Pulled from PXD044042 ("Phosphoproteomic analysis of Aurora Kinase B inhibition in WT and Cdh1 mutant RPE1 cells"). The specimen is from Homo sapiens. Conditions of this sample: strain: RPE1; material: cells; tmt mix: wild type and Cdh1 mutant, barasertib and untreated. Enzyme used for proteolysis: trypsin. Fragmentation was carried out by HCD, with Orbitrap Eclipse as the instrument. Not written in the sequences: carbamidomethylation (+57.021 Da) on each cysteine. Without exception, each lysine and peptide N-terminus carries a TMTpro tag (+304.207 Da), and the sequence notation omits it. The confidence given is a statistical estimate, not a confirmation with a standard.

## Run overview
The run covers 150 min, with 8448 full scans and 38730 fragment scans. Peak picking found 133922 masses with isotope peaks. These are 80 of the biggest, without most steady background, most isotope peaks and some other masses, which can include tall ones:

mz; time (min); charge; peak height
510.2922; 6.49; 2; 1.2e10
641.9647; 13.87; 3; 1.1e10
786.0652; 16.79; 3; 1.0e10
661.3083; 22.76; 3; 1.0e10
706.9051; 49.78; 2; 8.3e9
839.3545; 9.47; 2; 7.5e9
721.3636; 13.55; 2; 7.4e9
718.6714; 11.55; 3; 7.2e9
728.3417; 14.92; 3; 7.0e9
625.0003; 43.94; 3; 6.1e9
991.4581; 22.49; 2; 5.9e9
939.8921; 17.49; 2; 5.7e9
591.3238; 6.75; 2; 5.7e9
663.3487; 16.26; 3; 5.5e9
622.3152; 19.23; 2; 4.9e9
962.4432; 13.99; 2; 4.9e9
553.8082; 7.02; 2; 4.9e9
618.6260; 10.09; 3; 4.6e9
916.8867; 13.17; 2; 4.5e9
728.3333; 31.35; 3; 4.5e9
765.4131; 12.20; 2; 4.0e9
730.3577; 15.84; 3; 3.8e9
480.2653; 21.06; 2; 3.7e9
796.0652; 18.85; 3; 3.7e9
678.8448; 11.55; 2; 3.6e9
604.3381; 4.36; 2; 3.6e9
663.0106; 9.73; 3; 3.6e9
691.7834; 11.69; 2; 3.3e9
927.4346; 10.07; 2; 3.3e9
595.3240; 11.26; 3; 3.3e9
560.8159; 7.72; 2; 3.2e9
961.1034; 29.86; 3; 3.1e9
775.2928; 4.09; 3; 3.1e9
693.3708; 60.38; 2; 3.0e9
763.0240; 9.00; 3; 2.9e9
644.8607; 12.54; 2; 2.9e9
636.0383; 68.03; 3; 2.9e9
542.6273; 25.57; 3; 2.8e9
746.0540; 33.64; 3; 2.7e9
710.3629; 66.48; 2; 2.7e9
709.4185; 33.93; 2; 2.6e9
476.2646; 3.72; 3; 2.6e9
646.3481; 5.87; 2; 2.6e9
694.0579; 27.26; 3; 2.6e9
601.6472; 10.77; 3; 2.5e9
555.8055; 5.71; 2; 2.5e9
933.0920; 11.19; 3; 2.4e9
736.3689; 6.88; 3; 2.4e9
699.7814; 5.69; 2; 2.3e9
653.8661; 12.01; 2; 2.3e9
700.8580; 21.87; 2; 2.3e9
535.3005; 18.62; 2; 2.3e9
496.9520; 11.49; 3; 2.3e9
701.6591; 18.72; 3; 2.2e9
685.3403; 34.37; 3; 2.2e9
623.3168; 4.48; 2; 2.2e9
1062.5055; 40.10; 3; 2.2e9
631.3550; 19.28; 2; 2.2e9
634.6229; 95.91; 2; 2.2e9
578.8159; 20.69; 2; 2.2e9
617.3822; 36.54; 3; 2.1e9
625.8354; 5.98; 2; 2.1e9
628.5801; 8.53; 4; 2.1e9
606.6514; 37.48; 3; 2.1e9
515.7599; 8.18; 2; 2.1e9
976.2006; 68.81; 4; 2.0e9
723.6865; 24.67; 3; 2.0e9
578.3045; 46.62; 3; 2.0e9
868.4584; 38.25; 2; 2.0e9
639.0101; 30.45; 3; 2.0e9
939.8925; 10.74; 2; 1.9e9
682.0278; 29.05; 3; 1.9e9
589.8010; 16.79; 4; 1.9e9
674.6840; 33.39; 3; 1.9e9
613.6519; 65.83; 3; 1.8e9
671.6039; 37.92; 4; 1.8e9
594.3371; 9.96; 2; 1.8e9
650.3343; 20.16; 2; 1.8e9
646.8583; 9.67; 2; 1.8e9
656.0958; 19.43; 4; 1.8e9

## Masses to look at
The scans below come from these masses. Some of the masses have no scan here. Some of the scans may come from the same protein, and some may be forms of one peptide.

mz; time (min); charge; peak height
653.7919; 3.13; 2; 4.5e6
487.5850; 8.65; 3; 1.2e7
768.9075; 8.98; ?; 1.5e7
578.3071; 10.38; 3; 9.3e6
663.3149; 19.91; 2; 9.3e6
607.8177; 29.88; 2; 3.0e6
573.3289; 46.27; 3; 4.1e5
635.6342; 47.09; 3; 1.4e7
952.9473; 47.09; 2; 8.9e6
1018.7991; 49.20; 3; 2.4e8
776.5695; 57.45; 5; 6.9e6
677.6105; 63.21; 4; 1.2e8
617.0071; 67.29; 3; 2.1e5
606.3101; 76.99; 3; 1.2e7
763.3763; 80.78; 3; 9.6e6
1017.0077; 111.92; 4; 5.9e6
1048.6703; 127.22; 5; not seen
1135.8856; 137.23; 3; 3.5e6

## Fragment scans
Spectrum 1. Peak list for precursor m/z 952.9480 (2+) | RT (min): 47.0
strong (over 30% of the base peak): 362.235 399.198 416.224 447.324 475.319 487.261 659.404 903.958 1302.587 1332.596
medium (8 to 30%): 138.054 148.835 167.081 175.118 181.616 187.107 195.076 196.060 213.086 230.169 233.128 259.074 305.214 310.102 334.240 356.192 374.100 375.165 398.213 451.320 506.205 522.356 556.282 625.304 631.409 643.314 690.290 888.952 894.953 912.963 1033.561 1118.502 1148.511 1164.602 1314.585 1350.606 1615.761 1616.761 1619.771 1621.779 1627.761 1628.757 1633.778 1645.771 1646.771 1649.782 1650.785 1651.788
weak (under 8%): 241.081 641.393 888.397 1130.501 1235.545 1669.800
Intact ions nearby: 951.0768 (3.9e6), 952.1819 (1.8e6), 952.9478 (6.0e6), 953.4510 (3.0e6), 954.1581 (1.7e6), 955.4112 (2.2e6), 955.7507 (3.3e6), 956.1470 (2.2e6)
Match: GLPSPYNMSS[Phospho]APGSR, 95%
From: Desmoplakin (DSP, P15924)
Annotated peaks: 175.118 (y1) | 305.214 (intact tag) | 334.240 (a1) | 362.235 (b1) | 375.165 (internal PYN) | 398.213 (y4-H2O) | 399.198 (y4-NH3) | 416.224 (y4) | 447.324 (a2) | 475.319 (b2) | 487.261 (y5) | 506.205 (internal PYNM) | 556.282 (y6-H3PO4) | 631.409 (a4) | 641.393 (b4-H2O) | 643.314 (y7-H3PO4) | 659.404 (b4) | 690.290 (internal PSPYNM) | 888.397 (y9-H3PO4) | 903.958 (precursor-H3PO4^2) | 1033.561 (b7) | 1148.511 (y11-H3PO4) | 1164.602 (b8) | 1235.545 (y12-H3PO4) | 1332.596 (y13-H3PO4)

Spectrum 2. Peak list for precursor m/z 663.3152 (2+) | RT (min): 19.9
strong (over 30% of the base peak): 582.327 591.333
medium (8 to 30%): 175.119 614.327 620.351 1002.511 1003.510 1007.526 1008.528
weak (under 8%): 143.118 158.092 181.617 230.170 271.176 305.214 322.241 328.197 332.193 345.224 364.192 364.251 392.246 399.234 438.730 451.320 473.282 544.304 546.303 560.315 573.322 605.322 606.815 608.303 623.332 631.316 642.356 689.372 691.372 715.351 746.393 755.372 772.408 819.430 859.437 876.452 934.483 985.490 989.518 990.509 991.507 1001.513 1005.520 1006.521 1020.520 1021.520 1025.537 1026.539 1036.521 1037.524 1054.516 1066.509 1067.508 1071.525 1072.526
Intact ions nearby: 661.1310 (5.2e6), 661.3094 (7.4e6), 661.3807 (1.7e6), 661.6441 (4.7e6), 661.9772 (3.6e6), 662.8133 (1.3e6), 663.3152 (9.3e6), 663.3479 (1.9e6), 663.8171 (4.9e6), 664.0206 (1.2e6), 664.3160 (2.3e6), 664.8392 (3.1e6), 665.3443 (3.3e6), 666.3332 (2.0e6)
Match: SM[Oxidation]S[Phospho]FQGIR, 90%
From: Desmoplakin (DSP, P15924)
Annotated peaks: 158.092 (y1-NH3) | 175.119 (y1) | 271.176 (y2-NH3) | 305.214 (intact tag) | 328.197 (y3-NH3) | 345.224 (y3) | 364.251 (a1) | 392.246 (b1) | 473.282 (y4) | 608.303 (b3-H3PO4) | 614.327 (precursor-H3PO4^2) | 620.351 (y5) | 631.316 (precursor-CH4SO^2) | 689.372 (y6-H3PO4) | 755.372 (b4-H3PO4)

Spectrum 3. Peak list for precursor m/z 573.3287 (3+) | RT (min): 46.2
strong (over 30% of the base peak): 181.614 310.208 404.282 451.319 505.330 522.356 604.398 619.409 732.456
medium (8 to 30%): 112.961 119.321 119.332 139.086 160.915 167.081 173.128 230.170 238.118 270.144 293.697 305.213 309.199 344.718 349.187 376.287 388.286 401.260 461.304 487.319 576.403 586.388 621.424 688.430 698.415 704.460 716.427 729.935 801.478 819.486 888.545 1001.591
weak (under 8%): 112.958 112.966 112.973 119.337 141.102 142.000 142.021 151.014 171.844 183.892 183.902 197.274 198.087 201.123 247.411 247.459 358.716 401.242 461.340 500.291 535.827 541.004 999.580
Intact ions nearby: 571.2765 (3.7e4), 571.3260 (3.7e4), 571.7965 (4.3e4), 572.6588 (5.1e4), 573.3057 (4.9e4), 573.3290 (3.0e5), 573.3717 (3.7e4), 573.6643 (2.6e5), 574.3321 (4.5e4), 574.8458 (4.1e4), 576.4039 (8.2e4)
Match: VTVQSLS[Phospho]PAK, 99%
From: Striated muscle preferentially expressed protein kinase (SPEG, Q15772)
Annotated peaks: 173.128 (internal TV-CO) | 201.123 (internal TV) | 305.213 (intact tag) | 310.208 (y3^2) | 344.718 (y4-H3PO4^2) | 376.287 (a1) | 401.260 (y5-H3PO4^2) | 404.282 (b1) | 451.319 (y1) | 487.319 (b2-H2O) | 505.330 (b2) | 522.356 (y2) | 576.403 (a3) | 586.388 (b3-H2O) | 604.398 (b3) | 619.409 (y3) | 688.430 (y4-H3PO4) | 704.460 (a4) | 732.456 (b4) | 801.478 (b5-H2O) | 819.486 (b5) | 888.545 (y6-H3PO4) | 1001.591 (b7-H3PO4)

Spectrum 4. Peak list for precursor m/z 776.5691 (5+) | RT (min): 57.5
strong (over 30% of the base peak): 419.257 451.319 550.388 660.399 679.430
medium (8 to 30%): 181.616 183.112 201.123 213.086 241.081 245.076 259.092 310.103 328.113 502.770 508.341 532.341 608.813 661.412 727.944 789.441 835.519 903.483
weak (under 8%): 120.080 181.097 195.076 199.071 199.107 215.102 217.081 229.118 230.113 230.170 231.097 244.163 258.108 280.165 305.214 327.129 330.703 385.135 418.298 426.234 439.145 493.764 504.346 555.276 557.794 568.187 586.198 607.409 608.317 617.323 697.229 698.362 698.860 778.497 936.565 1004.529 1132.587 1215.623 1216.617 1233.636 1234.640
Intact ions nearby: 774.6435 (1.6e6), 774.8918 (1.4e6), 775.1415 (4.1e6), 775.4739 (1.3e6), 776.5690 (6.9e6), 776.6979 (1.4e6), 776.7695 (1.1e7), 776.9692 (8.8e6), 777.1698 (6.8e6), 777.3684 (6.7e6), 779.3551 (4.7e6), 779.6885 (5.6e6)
Match: NIQENTQTPT[Phospho]VQEESEEEEVDETGVEVK, 45%; or NIQENTQTPTVQEES[Phospho]EEEEVDETGVEVK, 40%; or NIQENTQT[Phospho]PTVQEESEEEEVDETGVEVK, 5%
From: Nascent polypeptide-associated complex subunit alpha (NACA, Q13765) (or a close relative)
Annotated peaks (top candidate): 181.097 (internal TP-H2O) | 199.071 (internal ES-H2O) | 199.107 (internal TP) | 201.123 (internal EV-CO) | 213.086 (internal ET-H2O) | 215.102 (internal VD) | 217.081 (internal ES) | 229.118 (internal EV) | 230.113 (internal TQ) | 231.097 (internal ET) | 241.081 (internal EE-H2O) | 245.076 (internal DE) | 258.108 (internal QE) | 259.092 (internal EE) | 305.214 (intact tag) | 419.257 (b1) | 451.319 (y1) | 504.346 (a2) | 532.341 (b2) | 550.388 (y2) | 660.399 (b3) | 679.430 (y3) | 778.497 (y4) | 789.441 (b4) | 835.519 (y5) | 903.483 (b5) | 936.565 (y6) | 1004.529 (b6) | 1132.587 (b7) | 1215.623 (b8-H2O) | 1216.617 (b8-NH3) | 1233.636 (b8) | 1234.640 (b8 iso1)

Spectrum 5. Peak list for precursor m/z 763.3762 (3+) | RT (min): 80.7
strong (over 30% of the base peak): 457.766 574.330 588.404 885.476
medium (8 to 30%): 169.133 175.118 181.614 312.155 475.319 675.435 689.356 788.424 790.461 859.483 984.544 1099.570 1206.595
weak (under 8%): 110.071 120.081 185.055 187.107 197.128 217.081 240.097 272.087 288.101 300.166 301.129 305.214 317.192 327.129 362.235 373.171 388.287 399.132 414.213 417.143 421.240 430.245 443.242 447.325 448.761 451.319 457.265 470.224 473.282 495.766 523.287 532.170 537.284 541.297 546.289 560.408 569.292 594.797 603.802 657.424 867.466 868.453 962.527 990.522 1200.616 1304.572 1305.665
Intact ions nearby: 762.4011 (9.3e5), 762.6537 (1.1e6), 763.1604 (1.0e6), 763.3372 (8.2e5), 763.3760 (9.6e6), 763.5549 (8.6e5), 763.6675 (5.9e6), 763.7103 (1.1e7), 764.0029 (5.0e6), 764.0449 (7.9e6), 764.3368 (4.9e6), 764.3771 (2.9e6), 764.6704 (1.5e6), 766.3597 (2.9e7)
Match: GLLSDS[Phospho]MTDVPVDTGVAAR, 99%
From: Tumor protein D54 (TPD52L2, O43399)
Annotated peaks: 169.133 (internal VP-CO) | 175.118 (y1) | 197.128 (internal VP) | 217.081 (internal TD) | 300.166 (y3-NH3) | 305.214 (intact tag) | 312.155 (internal DVP) | 317.192 (y3) | 362.235 (b1) | 373.171 (internal VDTG) | 443.242 (y9^2) | 447.325 (a2) | 470.224 (internal PVDTG) | 473.282 (y5) | 475.319 (b2) | 560.408 (a3) | 569.292 (internal PVDTGV) | 574.330 (y6) | 588.404 (b3) | 657.424 (b4-H2O) | 675.435 (b4) | 689.356 (y7) | 788.424 (y8) | 790.461 (b5) | 859.483 (b6-H3PO4) | 867.466 (y9-H2O) | 868.453 (y9-NH3) | 885.476 (y9) | 984.544 (y10) | 990.522 (b7-H3PO4) | 1099.570 (y11) | 1200.616 (y12) | 1206.595 (b9-H3PO4) | 1304.572 (b9) | 1305.665 (b10-H3PO4)

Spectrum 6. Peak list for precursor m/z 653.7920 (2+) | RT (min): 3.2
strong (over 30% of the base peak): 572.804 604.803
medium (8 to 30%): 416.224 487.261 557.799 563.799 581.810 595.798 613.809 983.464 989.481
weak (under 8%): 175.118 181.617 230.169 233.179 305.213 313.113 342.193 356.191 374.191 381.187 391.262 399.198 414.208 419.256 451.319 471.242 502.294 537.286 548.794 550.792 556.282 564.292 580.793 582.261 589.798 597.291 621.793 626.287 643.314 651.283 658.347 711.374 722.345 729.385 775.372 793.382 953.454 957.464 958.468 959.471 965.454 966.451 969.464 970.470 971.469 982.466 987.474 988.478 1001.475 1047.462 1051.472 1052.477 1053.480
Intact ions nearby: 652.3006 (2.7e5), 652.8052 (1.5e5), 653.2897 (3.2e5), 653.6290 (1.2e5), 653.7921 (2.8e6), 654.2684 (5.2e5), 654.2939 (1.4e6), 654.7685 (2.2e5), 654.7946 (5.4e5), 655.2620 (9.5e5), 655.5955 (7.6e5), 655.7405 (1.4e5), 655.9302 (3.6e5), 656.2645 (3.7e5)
Relative to scan 1, the neutral mass is about 598.31 Da lighter. The peaks in common include that scan's y1, y4 and y5.
Match: NM[Oxidation]SS[Phospho]APGSR, 70%; or NM[Oxidation]S[Phospho]SAPGSR, 15%
From: Desmoplakin (DSP, P15924)
Annotated peaks (top candidate): 175.118 (y1) | 305.213 (intact tag) | 391.262 (a1) | 399.198 (y4-NH3) | 416.224 (y4) | 419.256 (b1) | 487.261 (y5) | 502.294 (b2-CH4SO) | 556.282 (y6-H3PO4) | 604.803 (precursor-H3PO4^2) | 621.793 (precursor-CH4SO^2) | 643.314 (y7-H3PO4) | 722.345 (b4-H3PO4) | 793.382 (b5-H3PO4)

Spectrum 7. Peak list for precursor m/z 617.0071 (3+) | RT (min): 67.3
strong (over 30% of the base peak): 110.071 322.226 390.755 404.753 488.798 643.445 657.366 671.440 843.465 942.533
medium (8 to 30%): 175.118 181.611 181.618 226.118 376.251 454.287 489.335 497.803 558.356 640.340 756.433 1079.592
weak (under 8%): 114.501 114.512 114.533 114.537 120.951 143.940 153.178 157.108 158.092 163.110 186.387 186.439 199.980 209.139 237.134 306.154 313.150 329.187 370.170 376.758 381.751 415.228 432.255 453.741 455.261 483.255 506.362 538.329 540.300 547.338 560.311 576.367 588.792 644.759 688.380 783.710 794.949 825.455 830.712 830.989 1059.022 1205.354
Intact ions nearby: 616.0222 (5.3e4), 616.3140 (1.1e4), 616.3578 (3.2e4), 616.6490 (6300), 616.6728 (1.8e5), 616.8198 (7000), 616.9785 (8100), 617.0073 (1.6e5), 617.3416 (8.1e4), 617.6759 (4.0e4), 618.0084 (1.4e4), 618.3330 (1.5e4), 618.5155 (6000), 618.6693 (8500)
Match: ALS[Phospho]IHVSVPQSGLR picked at isotope +1, 99%
From: Striated muscle preferentially expressed protein kinase (SPEG, Q15772)
Annotated peaks: 110.071 (H immonium) | 157.108 (y1-H2O) | 158.092 (y1-NH3) | 175.118 (y1) | 209.139 (internal HV-CO) | 226.118 (internal PQ) | 237.134 (internal HV) | 313.150 (internal PQS) | 329.187 (y6^2) | 370.170 (internal PQSG) | 376.251 (b1) | 404.753 (b5-H3PO4^2) | 415.228 (y4-NH3) | 432.255 (y4) | 453.741 (b5^2) | 454.287 (b6-H3PO4^2) | 483.255 (internal PQSGL) | 489.335 (b2) | 497.803 (b7-H3PO4^2) | 540.300 (y10^2) | 547.338 (b8-H3PO4^2) | 558.356 (b3-H3PO4) | 560.311 (y5) | 640.340 (y6-NH3) | 657.366 (y6) | 671.440 (b4-H3PO4) | 756.433 (y7) | 825.455 (y8-H2O) | 843.465 (y8) | 942.533 (y9) | 1079.592 (y10)

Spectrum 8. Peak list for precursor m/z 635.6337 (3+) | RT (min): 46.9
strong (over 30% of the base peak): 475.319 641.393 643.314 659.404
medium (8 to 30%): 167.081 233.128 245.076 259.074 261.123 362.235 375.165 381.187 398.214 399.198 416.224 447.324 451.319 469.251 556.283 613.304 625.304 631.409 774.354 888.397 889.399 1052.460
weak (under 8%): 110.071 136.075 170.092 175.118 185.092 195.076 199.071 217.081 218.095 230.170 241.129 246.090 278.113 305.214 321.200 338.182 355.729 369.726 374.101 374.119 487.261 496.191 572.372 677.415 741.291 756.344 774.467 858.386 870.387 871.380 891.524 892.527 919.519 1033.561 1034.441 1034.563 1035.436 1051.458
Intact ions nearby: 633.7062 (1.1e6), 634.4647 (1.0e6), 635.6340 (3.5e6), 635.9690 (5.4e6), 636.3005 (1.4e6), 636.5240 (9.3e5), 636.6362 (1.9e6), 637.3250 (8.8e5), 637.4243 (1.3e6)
The same neutral mass as scan 1, in a different charge state and at about the same time. Shared peaks include scan 1's b1, b2, b4, b7, y1, y4 and y5.
Match: GLPSPYNMSS[Phospho]APGSR, 95%
From: Desmoplakin (DSP, P15924)
Annotated peaks: 136.075 (Y immonium) | 167.081 (internal PS-H2O) | 175.118 (y1) | 185.092 (internal PS) | 218.095 (internal NM-CO) | 233.128 (internal PY-CO) | 246.090 (internal NM) | 261.123 (internal PY) | 278.113 (internal YN) | 305.214 (intact tag) | 362.235 (b1) | 375.165 (internal PYN) | 398.214 (y4-H2O) | 399.198 (y4-NH3) | 416.224 (y4) | 447.324 (a2) | 469.251 (y5-H2O) | 475.319 (b2) | 487.261 (y5) | 556.283 (y6-H3PO4) | 572.372 (b3) | 631.409 (a4) | 641.393 (b4-H2O) | 643.314 (y7-H3PO4) | 659.404 (b4) | 741.291 (y7) | 774.354 (y8-H3PO4) | 888.397 (y9-H3PO4) | 889.399 (y9-H3PO4 iso1) | 891.524 (a6) | 919.519 (b6) | 1033.561 (b7) | 1034.563 (b7 iso1) | 1051.458 (y10-H3PO4)

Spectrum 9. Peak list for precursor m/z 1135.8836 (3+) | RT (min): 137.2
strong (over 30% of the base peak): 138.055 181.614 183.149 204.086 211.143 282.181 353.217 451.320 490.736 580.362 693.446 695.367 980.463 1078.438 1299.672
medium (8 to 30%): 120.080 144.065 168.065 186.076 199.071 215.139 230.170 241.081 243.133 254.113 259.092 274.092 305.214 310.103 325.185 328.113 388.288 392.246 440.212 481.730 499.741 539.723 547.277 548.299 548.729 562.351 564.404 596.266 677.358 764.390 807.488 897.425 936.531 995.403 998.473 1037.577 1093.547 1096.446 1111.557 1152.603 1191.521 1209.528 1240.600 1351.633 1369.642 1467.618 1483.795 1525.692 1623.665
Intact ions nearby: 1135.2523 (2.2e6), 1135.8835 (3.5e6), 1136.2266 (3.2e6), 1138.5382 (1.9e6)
Match: SSS[Phospho]FSDTLEESSPIAAIFDTENLEK, 50%; or SS[Phospho]SFSDTLEESSPIAAIFDTENLEK, 35%; or SSSFS[Phospho]DTLEESSPIAAIFDTENLEK, 15%
From: Desmoplakin (DSP, P15924)
Annotated peaks (top candidate): 120.080 (F immonium) | 183.149 (internal PI-CO) | 211.143 (internal PI) | 215.139 (internal TL) | 241.081 (internal EE-H2O) | 243.133 (internal LE) | 259.092 (internal EE) | 282.181 (internal PIA) | 305.214 (intact tag) | 353.217 (internal PIAA) | 392.246 (b1) | 451.320 (y1) | 548.299 (b3-H3PO4) | 562.351 (y2-H2O) | 580.362 (y2) | 693.446 (y3) | 695.367 (b4-H3PO4) | 807.488 (y4) | 897.425 (b6-H3PO4) | 936.531 (y5) | 995.403 (b6) | 998.473 (b7-H3PO4) | 1037.577 (y6) | 1078.438 (b7-H2O) | 1096.446 (b7) | 1111.557 (b8-H3PO4) | 1152.603 (y7) | 1191.521 (b8-H2O) | 1209.528 (b8) | 1240.600 (b9-H3PO4) | 1299.672 (y8) | 1369.642 (b10-H3PO4) | 1467.618 (b10) | 1483.795 (y10) | 1623.665 (b12-H2O)

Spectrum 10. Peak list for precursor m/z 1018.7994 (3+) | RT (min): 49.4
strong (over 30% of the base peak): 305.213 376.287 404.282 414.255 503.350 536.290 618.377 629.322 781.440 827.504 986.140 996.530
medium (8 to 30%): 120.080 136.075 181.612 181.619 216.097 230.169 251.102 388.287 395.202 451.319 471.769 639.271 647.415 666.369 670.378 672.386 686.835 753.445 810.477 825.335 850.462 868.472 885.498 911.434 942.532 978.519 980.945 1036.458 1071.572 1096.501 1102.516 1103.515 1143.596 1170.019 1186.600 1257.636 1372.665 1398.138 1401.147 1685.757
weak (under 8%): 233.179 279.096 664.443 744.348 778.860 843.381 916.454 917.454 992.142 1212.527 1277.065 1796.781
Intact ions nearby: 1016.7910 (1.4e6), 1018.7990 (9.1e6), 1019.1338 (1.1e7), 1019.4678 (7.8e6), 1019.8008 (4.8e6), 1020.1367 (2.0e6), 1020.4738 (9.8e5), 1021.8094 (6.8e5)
Match: not identified

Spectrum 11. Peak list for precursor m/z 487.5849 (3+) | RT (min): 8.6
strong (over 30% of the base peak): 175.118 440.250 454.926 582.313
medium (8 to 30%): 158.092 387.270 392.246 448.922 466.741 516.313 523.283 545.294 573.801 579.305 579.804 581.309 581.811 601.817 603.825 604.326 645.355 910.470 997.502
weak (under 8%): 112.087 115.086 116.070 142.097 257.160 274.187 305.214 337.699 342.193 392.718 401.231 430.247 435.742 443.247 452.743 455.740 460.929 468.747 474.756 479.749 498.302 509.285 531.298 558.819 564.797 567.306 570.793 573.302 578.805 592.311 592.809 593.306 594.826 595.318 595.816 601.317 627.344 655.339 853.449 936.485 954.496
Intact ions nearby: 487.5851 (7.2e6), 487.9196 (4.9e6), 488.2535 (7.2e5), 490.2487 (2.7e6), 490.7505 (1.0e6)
Match: STS[Phospho]REELVR, 90%; or ST[Phospho]SREELVR, 10%
From: Striated muscle preferentially expressed protein kinase (SPEG, Q15772)
Annotated peaks (top candidate): 112.087 (R-NH3 immonium) | 158.092 (y1-NH3) | 175.118 (y1) | 257.160 (y2-NH3) | 274.187 (y2) | 305.214 (intact tag) | 387.270 (y3) | 392.246 (b1) | 392.718 (y6-NH3^2) | 401.231 (y6^2) | 435.742 (y7-H3PO4^2) | 454.926 (precursor-H3PO4^3) | 498.302 (y4-H2O) | 516.313 (y4) | 545.294 (b7-H3PO4^2) | 594.826 (b8-H3PO4^2) | 627.344 (y5-H2O) | 645.355 (y5)

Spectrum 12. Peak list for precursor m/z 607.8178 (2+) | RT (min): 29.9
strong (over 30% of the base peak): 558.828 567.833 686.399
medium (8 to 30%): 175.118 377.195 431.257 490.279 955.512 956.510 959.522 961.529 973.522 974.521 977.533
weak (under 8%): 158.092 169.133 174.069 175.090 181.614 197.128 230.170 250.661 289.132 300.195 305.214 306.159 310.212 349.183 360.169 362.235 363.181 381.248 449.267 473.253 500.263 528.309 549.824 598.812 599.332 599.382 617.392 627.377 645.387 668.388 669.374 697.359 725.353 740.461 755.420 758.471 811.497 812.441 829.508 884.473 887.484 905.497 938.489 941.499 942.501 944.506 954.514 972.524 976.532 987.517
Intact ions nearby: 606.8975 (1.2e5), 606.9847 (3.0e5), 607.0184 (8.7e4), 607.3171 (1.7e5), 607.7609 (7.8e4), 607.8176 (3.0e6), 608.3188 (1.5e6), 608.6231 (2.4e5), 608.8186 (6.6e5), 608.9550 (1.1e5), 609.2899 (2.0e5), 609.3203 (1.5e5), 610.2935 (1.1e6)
Match: GS[Phospho]PVLAMR, 99%
From: Striated muscle preferentially expressed protein kinase (SPEG, Q15772)
Annotated peaks: 158.092 (y1-NH3) | 169.133 (internal PV-CO) | 175.118 (y1) | 197.128 (internal PV) | 289.132 (y2-NH3) | 305.214 (intact tag) | 306.159 (y2) | 310.212 (internal PVL) | 360.169 (y3-NH3) | 362.235 (b1) | 377.195 (y3) | 381.248 (internal PVLA) | 431.257 (b2-H3PO4) | 473.253 (y4-NH3) | 490.279 (y4) | 528.309 (b3-H3PO4) | 558.828 (precursor-H3PO4^2) | 598.812 (precursor-H2O^2) | 627.377 (b4-H3PO4) | 669.374 (y6-NH3) | 686.399 (y6) | 697.359 (a4) | 725.353 (b4) | 740.461 (b5-H3PO4) | 755.420 (y7-H3PO4) | 811.497 (b6-H3PO4)

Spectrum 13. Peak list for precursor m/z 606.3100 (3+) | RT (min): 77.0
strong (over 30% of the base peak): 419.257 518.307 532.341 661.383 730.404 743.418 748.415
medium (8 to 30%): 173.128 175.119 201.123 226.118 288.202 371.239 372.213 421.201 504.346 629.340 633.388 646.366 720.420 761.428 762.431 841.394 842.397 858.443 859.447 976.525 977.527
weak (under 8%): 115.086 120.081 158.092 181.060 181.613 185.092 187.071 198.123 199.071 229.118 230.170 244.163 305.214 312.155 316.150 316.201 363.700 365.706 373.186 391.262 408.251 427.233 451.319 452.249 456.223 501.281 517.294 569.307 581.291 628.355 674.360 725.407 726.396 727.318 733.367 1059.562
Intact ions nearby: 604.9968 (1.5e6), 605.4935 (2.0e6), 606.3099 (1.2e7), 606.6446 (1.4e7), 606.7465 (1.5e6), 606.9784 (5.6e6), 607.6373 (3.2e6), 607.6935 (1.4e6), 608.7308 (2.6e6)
Match: NLESIDPQFT[Phospho]IR, 99%
From: Leucine-rich repeat and calponin homology domain-containing protein 1 (LRCH1, Q9Y2L9)
Annotated peaks: 120.081 (F immonium) | 158.092 (y1-NH3) | 173.128 (internal SI-CO) | 175.119 (y1) | 198.123 (internal PQ-CO) | 201.123 (internal SI) | 226.118 (internal PQ) | 229.118 (internal ID) | 288.202 (y2) | 305.214 (intact tag) | 316.150 (internal SID) | 371.239 (y3-H3PO4) | 372.213 (y6-H3PO4^2) | 373.186 (internal PQF) | 391.262 (a1) | 419.257 (b1) | 421.201 (y6^2) | 504.346 (a2) | 518.307 (y4-H3PO4) | 532.341 (b2) | 633.388 (a3) | 646.366 (y5-H3PO4) | 661.383 (b3) | 720.420 (a4) | 727.318 (y5-NH3) | 730.404 (b4-H2O) | 743.418 (y6-H3PO4) | 748.415 (b4) | 841.394 (y6) | 858.443 (y7-H3PO4) | 859.447 (y7-H3PO4 iso1) | 976.525 (b6) | 977.527 (b6 iso1)

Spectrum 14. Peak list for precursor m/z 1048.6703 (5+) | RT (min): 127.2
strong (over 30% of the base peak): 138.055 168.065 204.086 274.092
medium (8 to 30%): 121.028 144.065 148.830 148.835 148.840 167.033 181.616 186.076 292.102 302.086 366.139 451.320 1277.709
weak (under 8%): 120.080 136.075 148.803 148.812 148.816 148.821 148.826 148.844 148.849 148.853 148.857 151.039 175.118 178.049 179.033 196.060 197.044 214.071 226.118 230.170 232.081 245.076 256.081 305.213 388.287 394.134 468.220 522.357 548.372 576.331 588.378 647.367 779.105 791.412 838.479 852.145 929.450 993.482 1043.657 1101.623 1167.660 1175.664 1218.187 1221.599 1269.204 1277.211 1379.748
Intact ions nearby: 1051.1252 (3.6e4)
Match: none found

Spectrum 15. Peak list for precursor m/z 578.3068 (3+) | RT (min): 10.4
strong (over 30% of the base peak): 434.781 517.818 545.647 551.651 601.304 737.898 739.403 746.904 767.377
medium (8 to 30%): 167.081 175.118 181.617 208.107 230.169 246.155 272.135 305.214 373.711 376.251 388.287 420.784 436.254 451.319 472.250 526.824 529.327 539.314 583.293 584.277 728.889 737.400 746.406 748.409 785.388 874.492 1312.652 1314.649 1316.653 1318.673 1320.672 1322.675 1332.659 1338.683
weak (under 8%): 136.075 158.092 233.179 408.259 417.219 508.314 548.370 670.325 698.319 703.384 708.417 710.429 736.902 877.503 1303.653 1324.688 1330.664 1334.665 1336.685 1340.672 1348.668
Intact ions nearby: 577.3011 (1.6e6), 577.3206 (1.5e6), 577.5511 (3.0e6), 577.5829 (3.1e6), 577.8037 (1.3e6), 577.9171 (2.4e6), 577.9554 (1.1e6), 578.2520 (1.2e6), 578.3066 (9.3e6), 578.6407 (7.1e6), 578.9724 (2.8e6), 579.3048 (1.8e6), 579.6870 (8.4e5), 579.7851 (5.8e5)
Match: MKPS[Phospho]PSQNR, 99%
From: Striated muscle preferentially expressed protein kinase (SPEG, Q15772)
Annotated peaks: 158.092 (y1-NH3) | 175.118 (y1) | 272.135 (y2-NH3) | 305.214 (intact tag) | 408.259 (a1) | 417.219 (y3) | 434.781 (b2^2) | 436.254 (b1) | 517.818 (b4-H3PO4^2) | 545.647 (precursor-H3PO4^3) | 583.293 (y5-H2O) | 584.277 (y5-NH3) | 601.304 (y5) | 670.325 (y6-H3PO4) | 767.377 (y7-H3PO4)

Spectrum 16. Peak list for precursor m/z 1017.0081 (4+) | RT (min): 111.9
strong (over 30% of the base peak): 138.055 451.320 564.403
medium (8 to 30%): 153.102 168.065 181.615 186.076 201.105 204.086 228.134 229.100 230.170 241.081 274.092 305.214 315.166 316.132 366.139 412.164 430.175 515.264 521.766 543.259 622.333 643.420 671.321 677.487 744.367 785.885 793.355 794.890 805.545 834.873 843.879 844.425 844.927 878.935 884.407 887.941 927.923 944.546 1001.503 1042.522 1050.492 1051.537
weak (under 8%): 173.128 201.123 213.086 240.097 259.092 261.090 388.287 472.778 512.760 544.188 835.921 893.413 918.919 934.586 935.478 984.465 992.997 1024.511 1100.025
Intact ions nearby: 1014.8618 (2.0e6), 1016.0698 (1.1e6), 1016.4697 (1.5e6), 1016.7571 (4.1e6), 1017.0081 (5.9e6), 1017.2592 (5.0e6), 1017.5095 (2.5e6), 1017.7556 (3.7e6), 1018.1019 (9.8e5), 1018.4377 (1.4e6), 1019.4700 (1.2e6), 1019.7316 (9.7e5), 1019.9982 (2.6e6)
Match: RLS[Phospho]ATEPSDEDTVSLNVPMSNIMEEEQIIK picked at isotope +1, 75%; or RLSAT[Phospho]EPSDEDTVSLNVPMSNIMEEEQIIK picked at isotope +1, 15%
From: Leucine-rich repeat and calponin homology domain-containing protein 1 (LRCH1, Q9Y2L9)
Annotated peaks (top candidate): 173.128 (internal TV-CO) | 201.105 (internal PM-CO) | 201.123 (internal TV) | 228.134 (internal LN) | 229.100 (internal PM) | 241.081 (internal EE-H2O) | 259.092 (internal EE) | 261.090 (internal ME) | 305.214 (intact tag) | 315.166 (internal SLN) | 316.132 (internal PMS) | 430.175 (internal PMSN) | 451.320 (y1) | 472.778 (b6-H3PO4^2) | 512.760 (b6-H2O^2) | 521.766 (b6^2) | 543.259 (internal PMSNI) | 544.188 (internal PSDED) | 564.403 (y2) | 622.333 (b9-H3PO4^2) | 643.420 (b3-H3PO4) | 671.321 (b9^2) | 677.487 (y3) | 744.367 (b11-H3PO4^2) | 793.355 (b11^2) | 794.890 (b12-H3PO4^2) | 805.545 (y4) | 834.873 (b12-H2O^2) | 843.879 (b12^2) | 844.425 (b13-H3PO4^2) | 844.927 (b13-H3PO4^2 iso1) | 884.407 (b13-H2O^2) | 887.941 (b14-H3PO4^2) | 893.413 (b13^2) | 927.923 (b14-H2O^2) | 934.586 (y5) | 944.546 (b6-H3PO4) | 984.465 (b15-H2O^2) | 1001.503 (b16-H3PO4^2) | 1024.511 (b6-H2O) | 1042.522 (b6) | 1050.492 (b16^2) | 1100.025 (b17^2)

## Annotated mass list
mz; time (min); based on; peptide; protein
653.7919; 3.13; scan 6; NM[Oxidation]SS[Phospho]APGSR (site uncertain); DSP
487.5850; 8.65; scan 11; STS[Phospho]REELVR (site uncertain); SPEG
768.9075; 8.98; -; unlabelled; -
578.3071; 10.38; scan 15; MKPS[Phospho]PSQNR; SPEG
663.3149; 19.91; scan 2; SM[Oxidation]S[Phospho]FQGIR; DSP
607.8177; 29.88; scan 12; GS[Phospho]PVLAMR; SPEG
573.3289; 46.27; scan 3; VTVQSLS[Phospho]PAK; SPEG
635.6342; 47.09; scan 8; GLPSPYNMSS[Phospho]APGSR; DSP
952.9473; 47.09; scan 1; GLPSPYNMSS[Phospho]APGSR; DSP
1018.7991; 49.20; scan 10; unlabelled; -
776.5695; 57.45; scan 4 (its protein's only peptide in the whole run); NIQENTQTPT[Phospho]VQEESEEEEVDETGVEVK (site uncertain); NACA (or a close relative) (rests on one peptide)
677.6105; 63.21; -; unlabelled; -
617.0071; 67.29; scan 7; ALS[Phospho]IHVSVPQSGLR picked at isotope +1; SPEG
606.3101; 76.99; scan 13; NLESIDPQFT[Phospho]IR; LRCH1
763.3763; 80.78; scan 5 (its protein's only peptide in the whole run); GLLSDS[Phospho]MTDVPVDTGVAAR; TPD52L2 (rests on one peptide)
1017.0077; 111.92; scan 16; RLS[Phospho]ATEPSDEDTVSLNVPMSNIMEEEQIIK picked at isotope +1 (site uncertain); LRCH1
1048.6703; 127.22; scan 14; unlabelled; -
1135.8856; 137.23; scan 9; SSS[Phospho]FSDTLEESSPIAAIFDTENLEK (site uncertain); DSP

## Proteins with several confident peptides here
- Scans 1, 2, 6, 8 and 9: 4 peptides of Desmoplakin (DSP, P15924). These scans cover residues 2207-2214, 2606-2630 and 2812-2826 of its 2871 residues.
- Scans 3, 7, 11, 12 and 15: 5 peptides of Striated muscle preferentially expressed protein kinase (SPEG, Q15772). These scans cover residues 267-280, 504-512, 850-858, 2447-2454 and 2927-2936 of its 3267 residues.
- Scans 13 and 16: 2 peptides of Leucine-rich repeat and calponin homology domain-containing protein 1 (LRCH1, Q9Y2L9). These scans cover residues 333-362 and 559-570 of its 728 residues.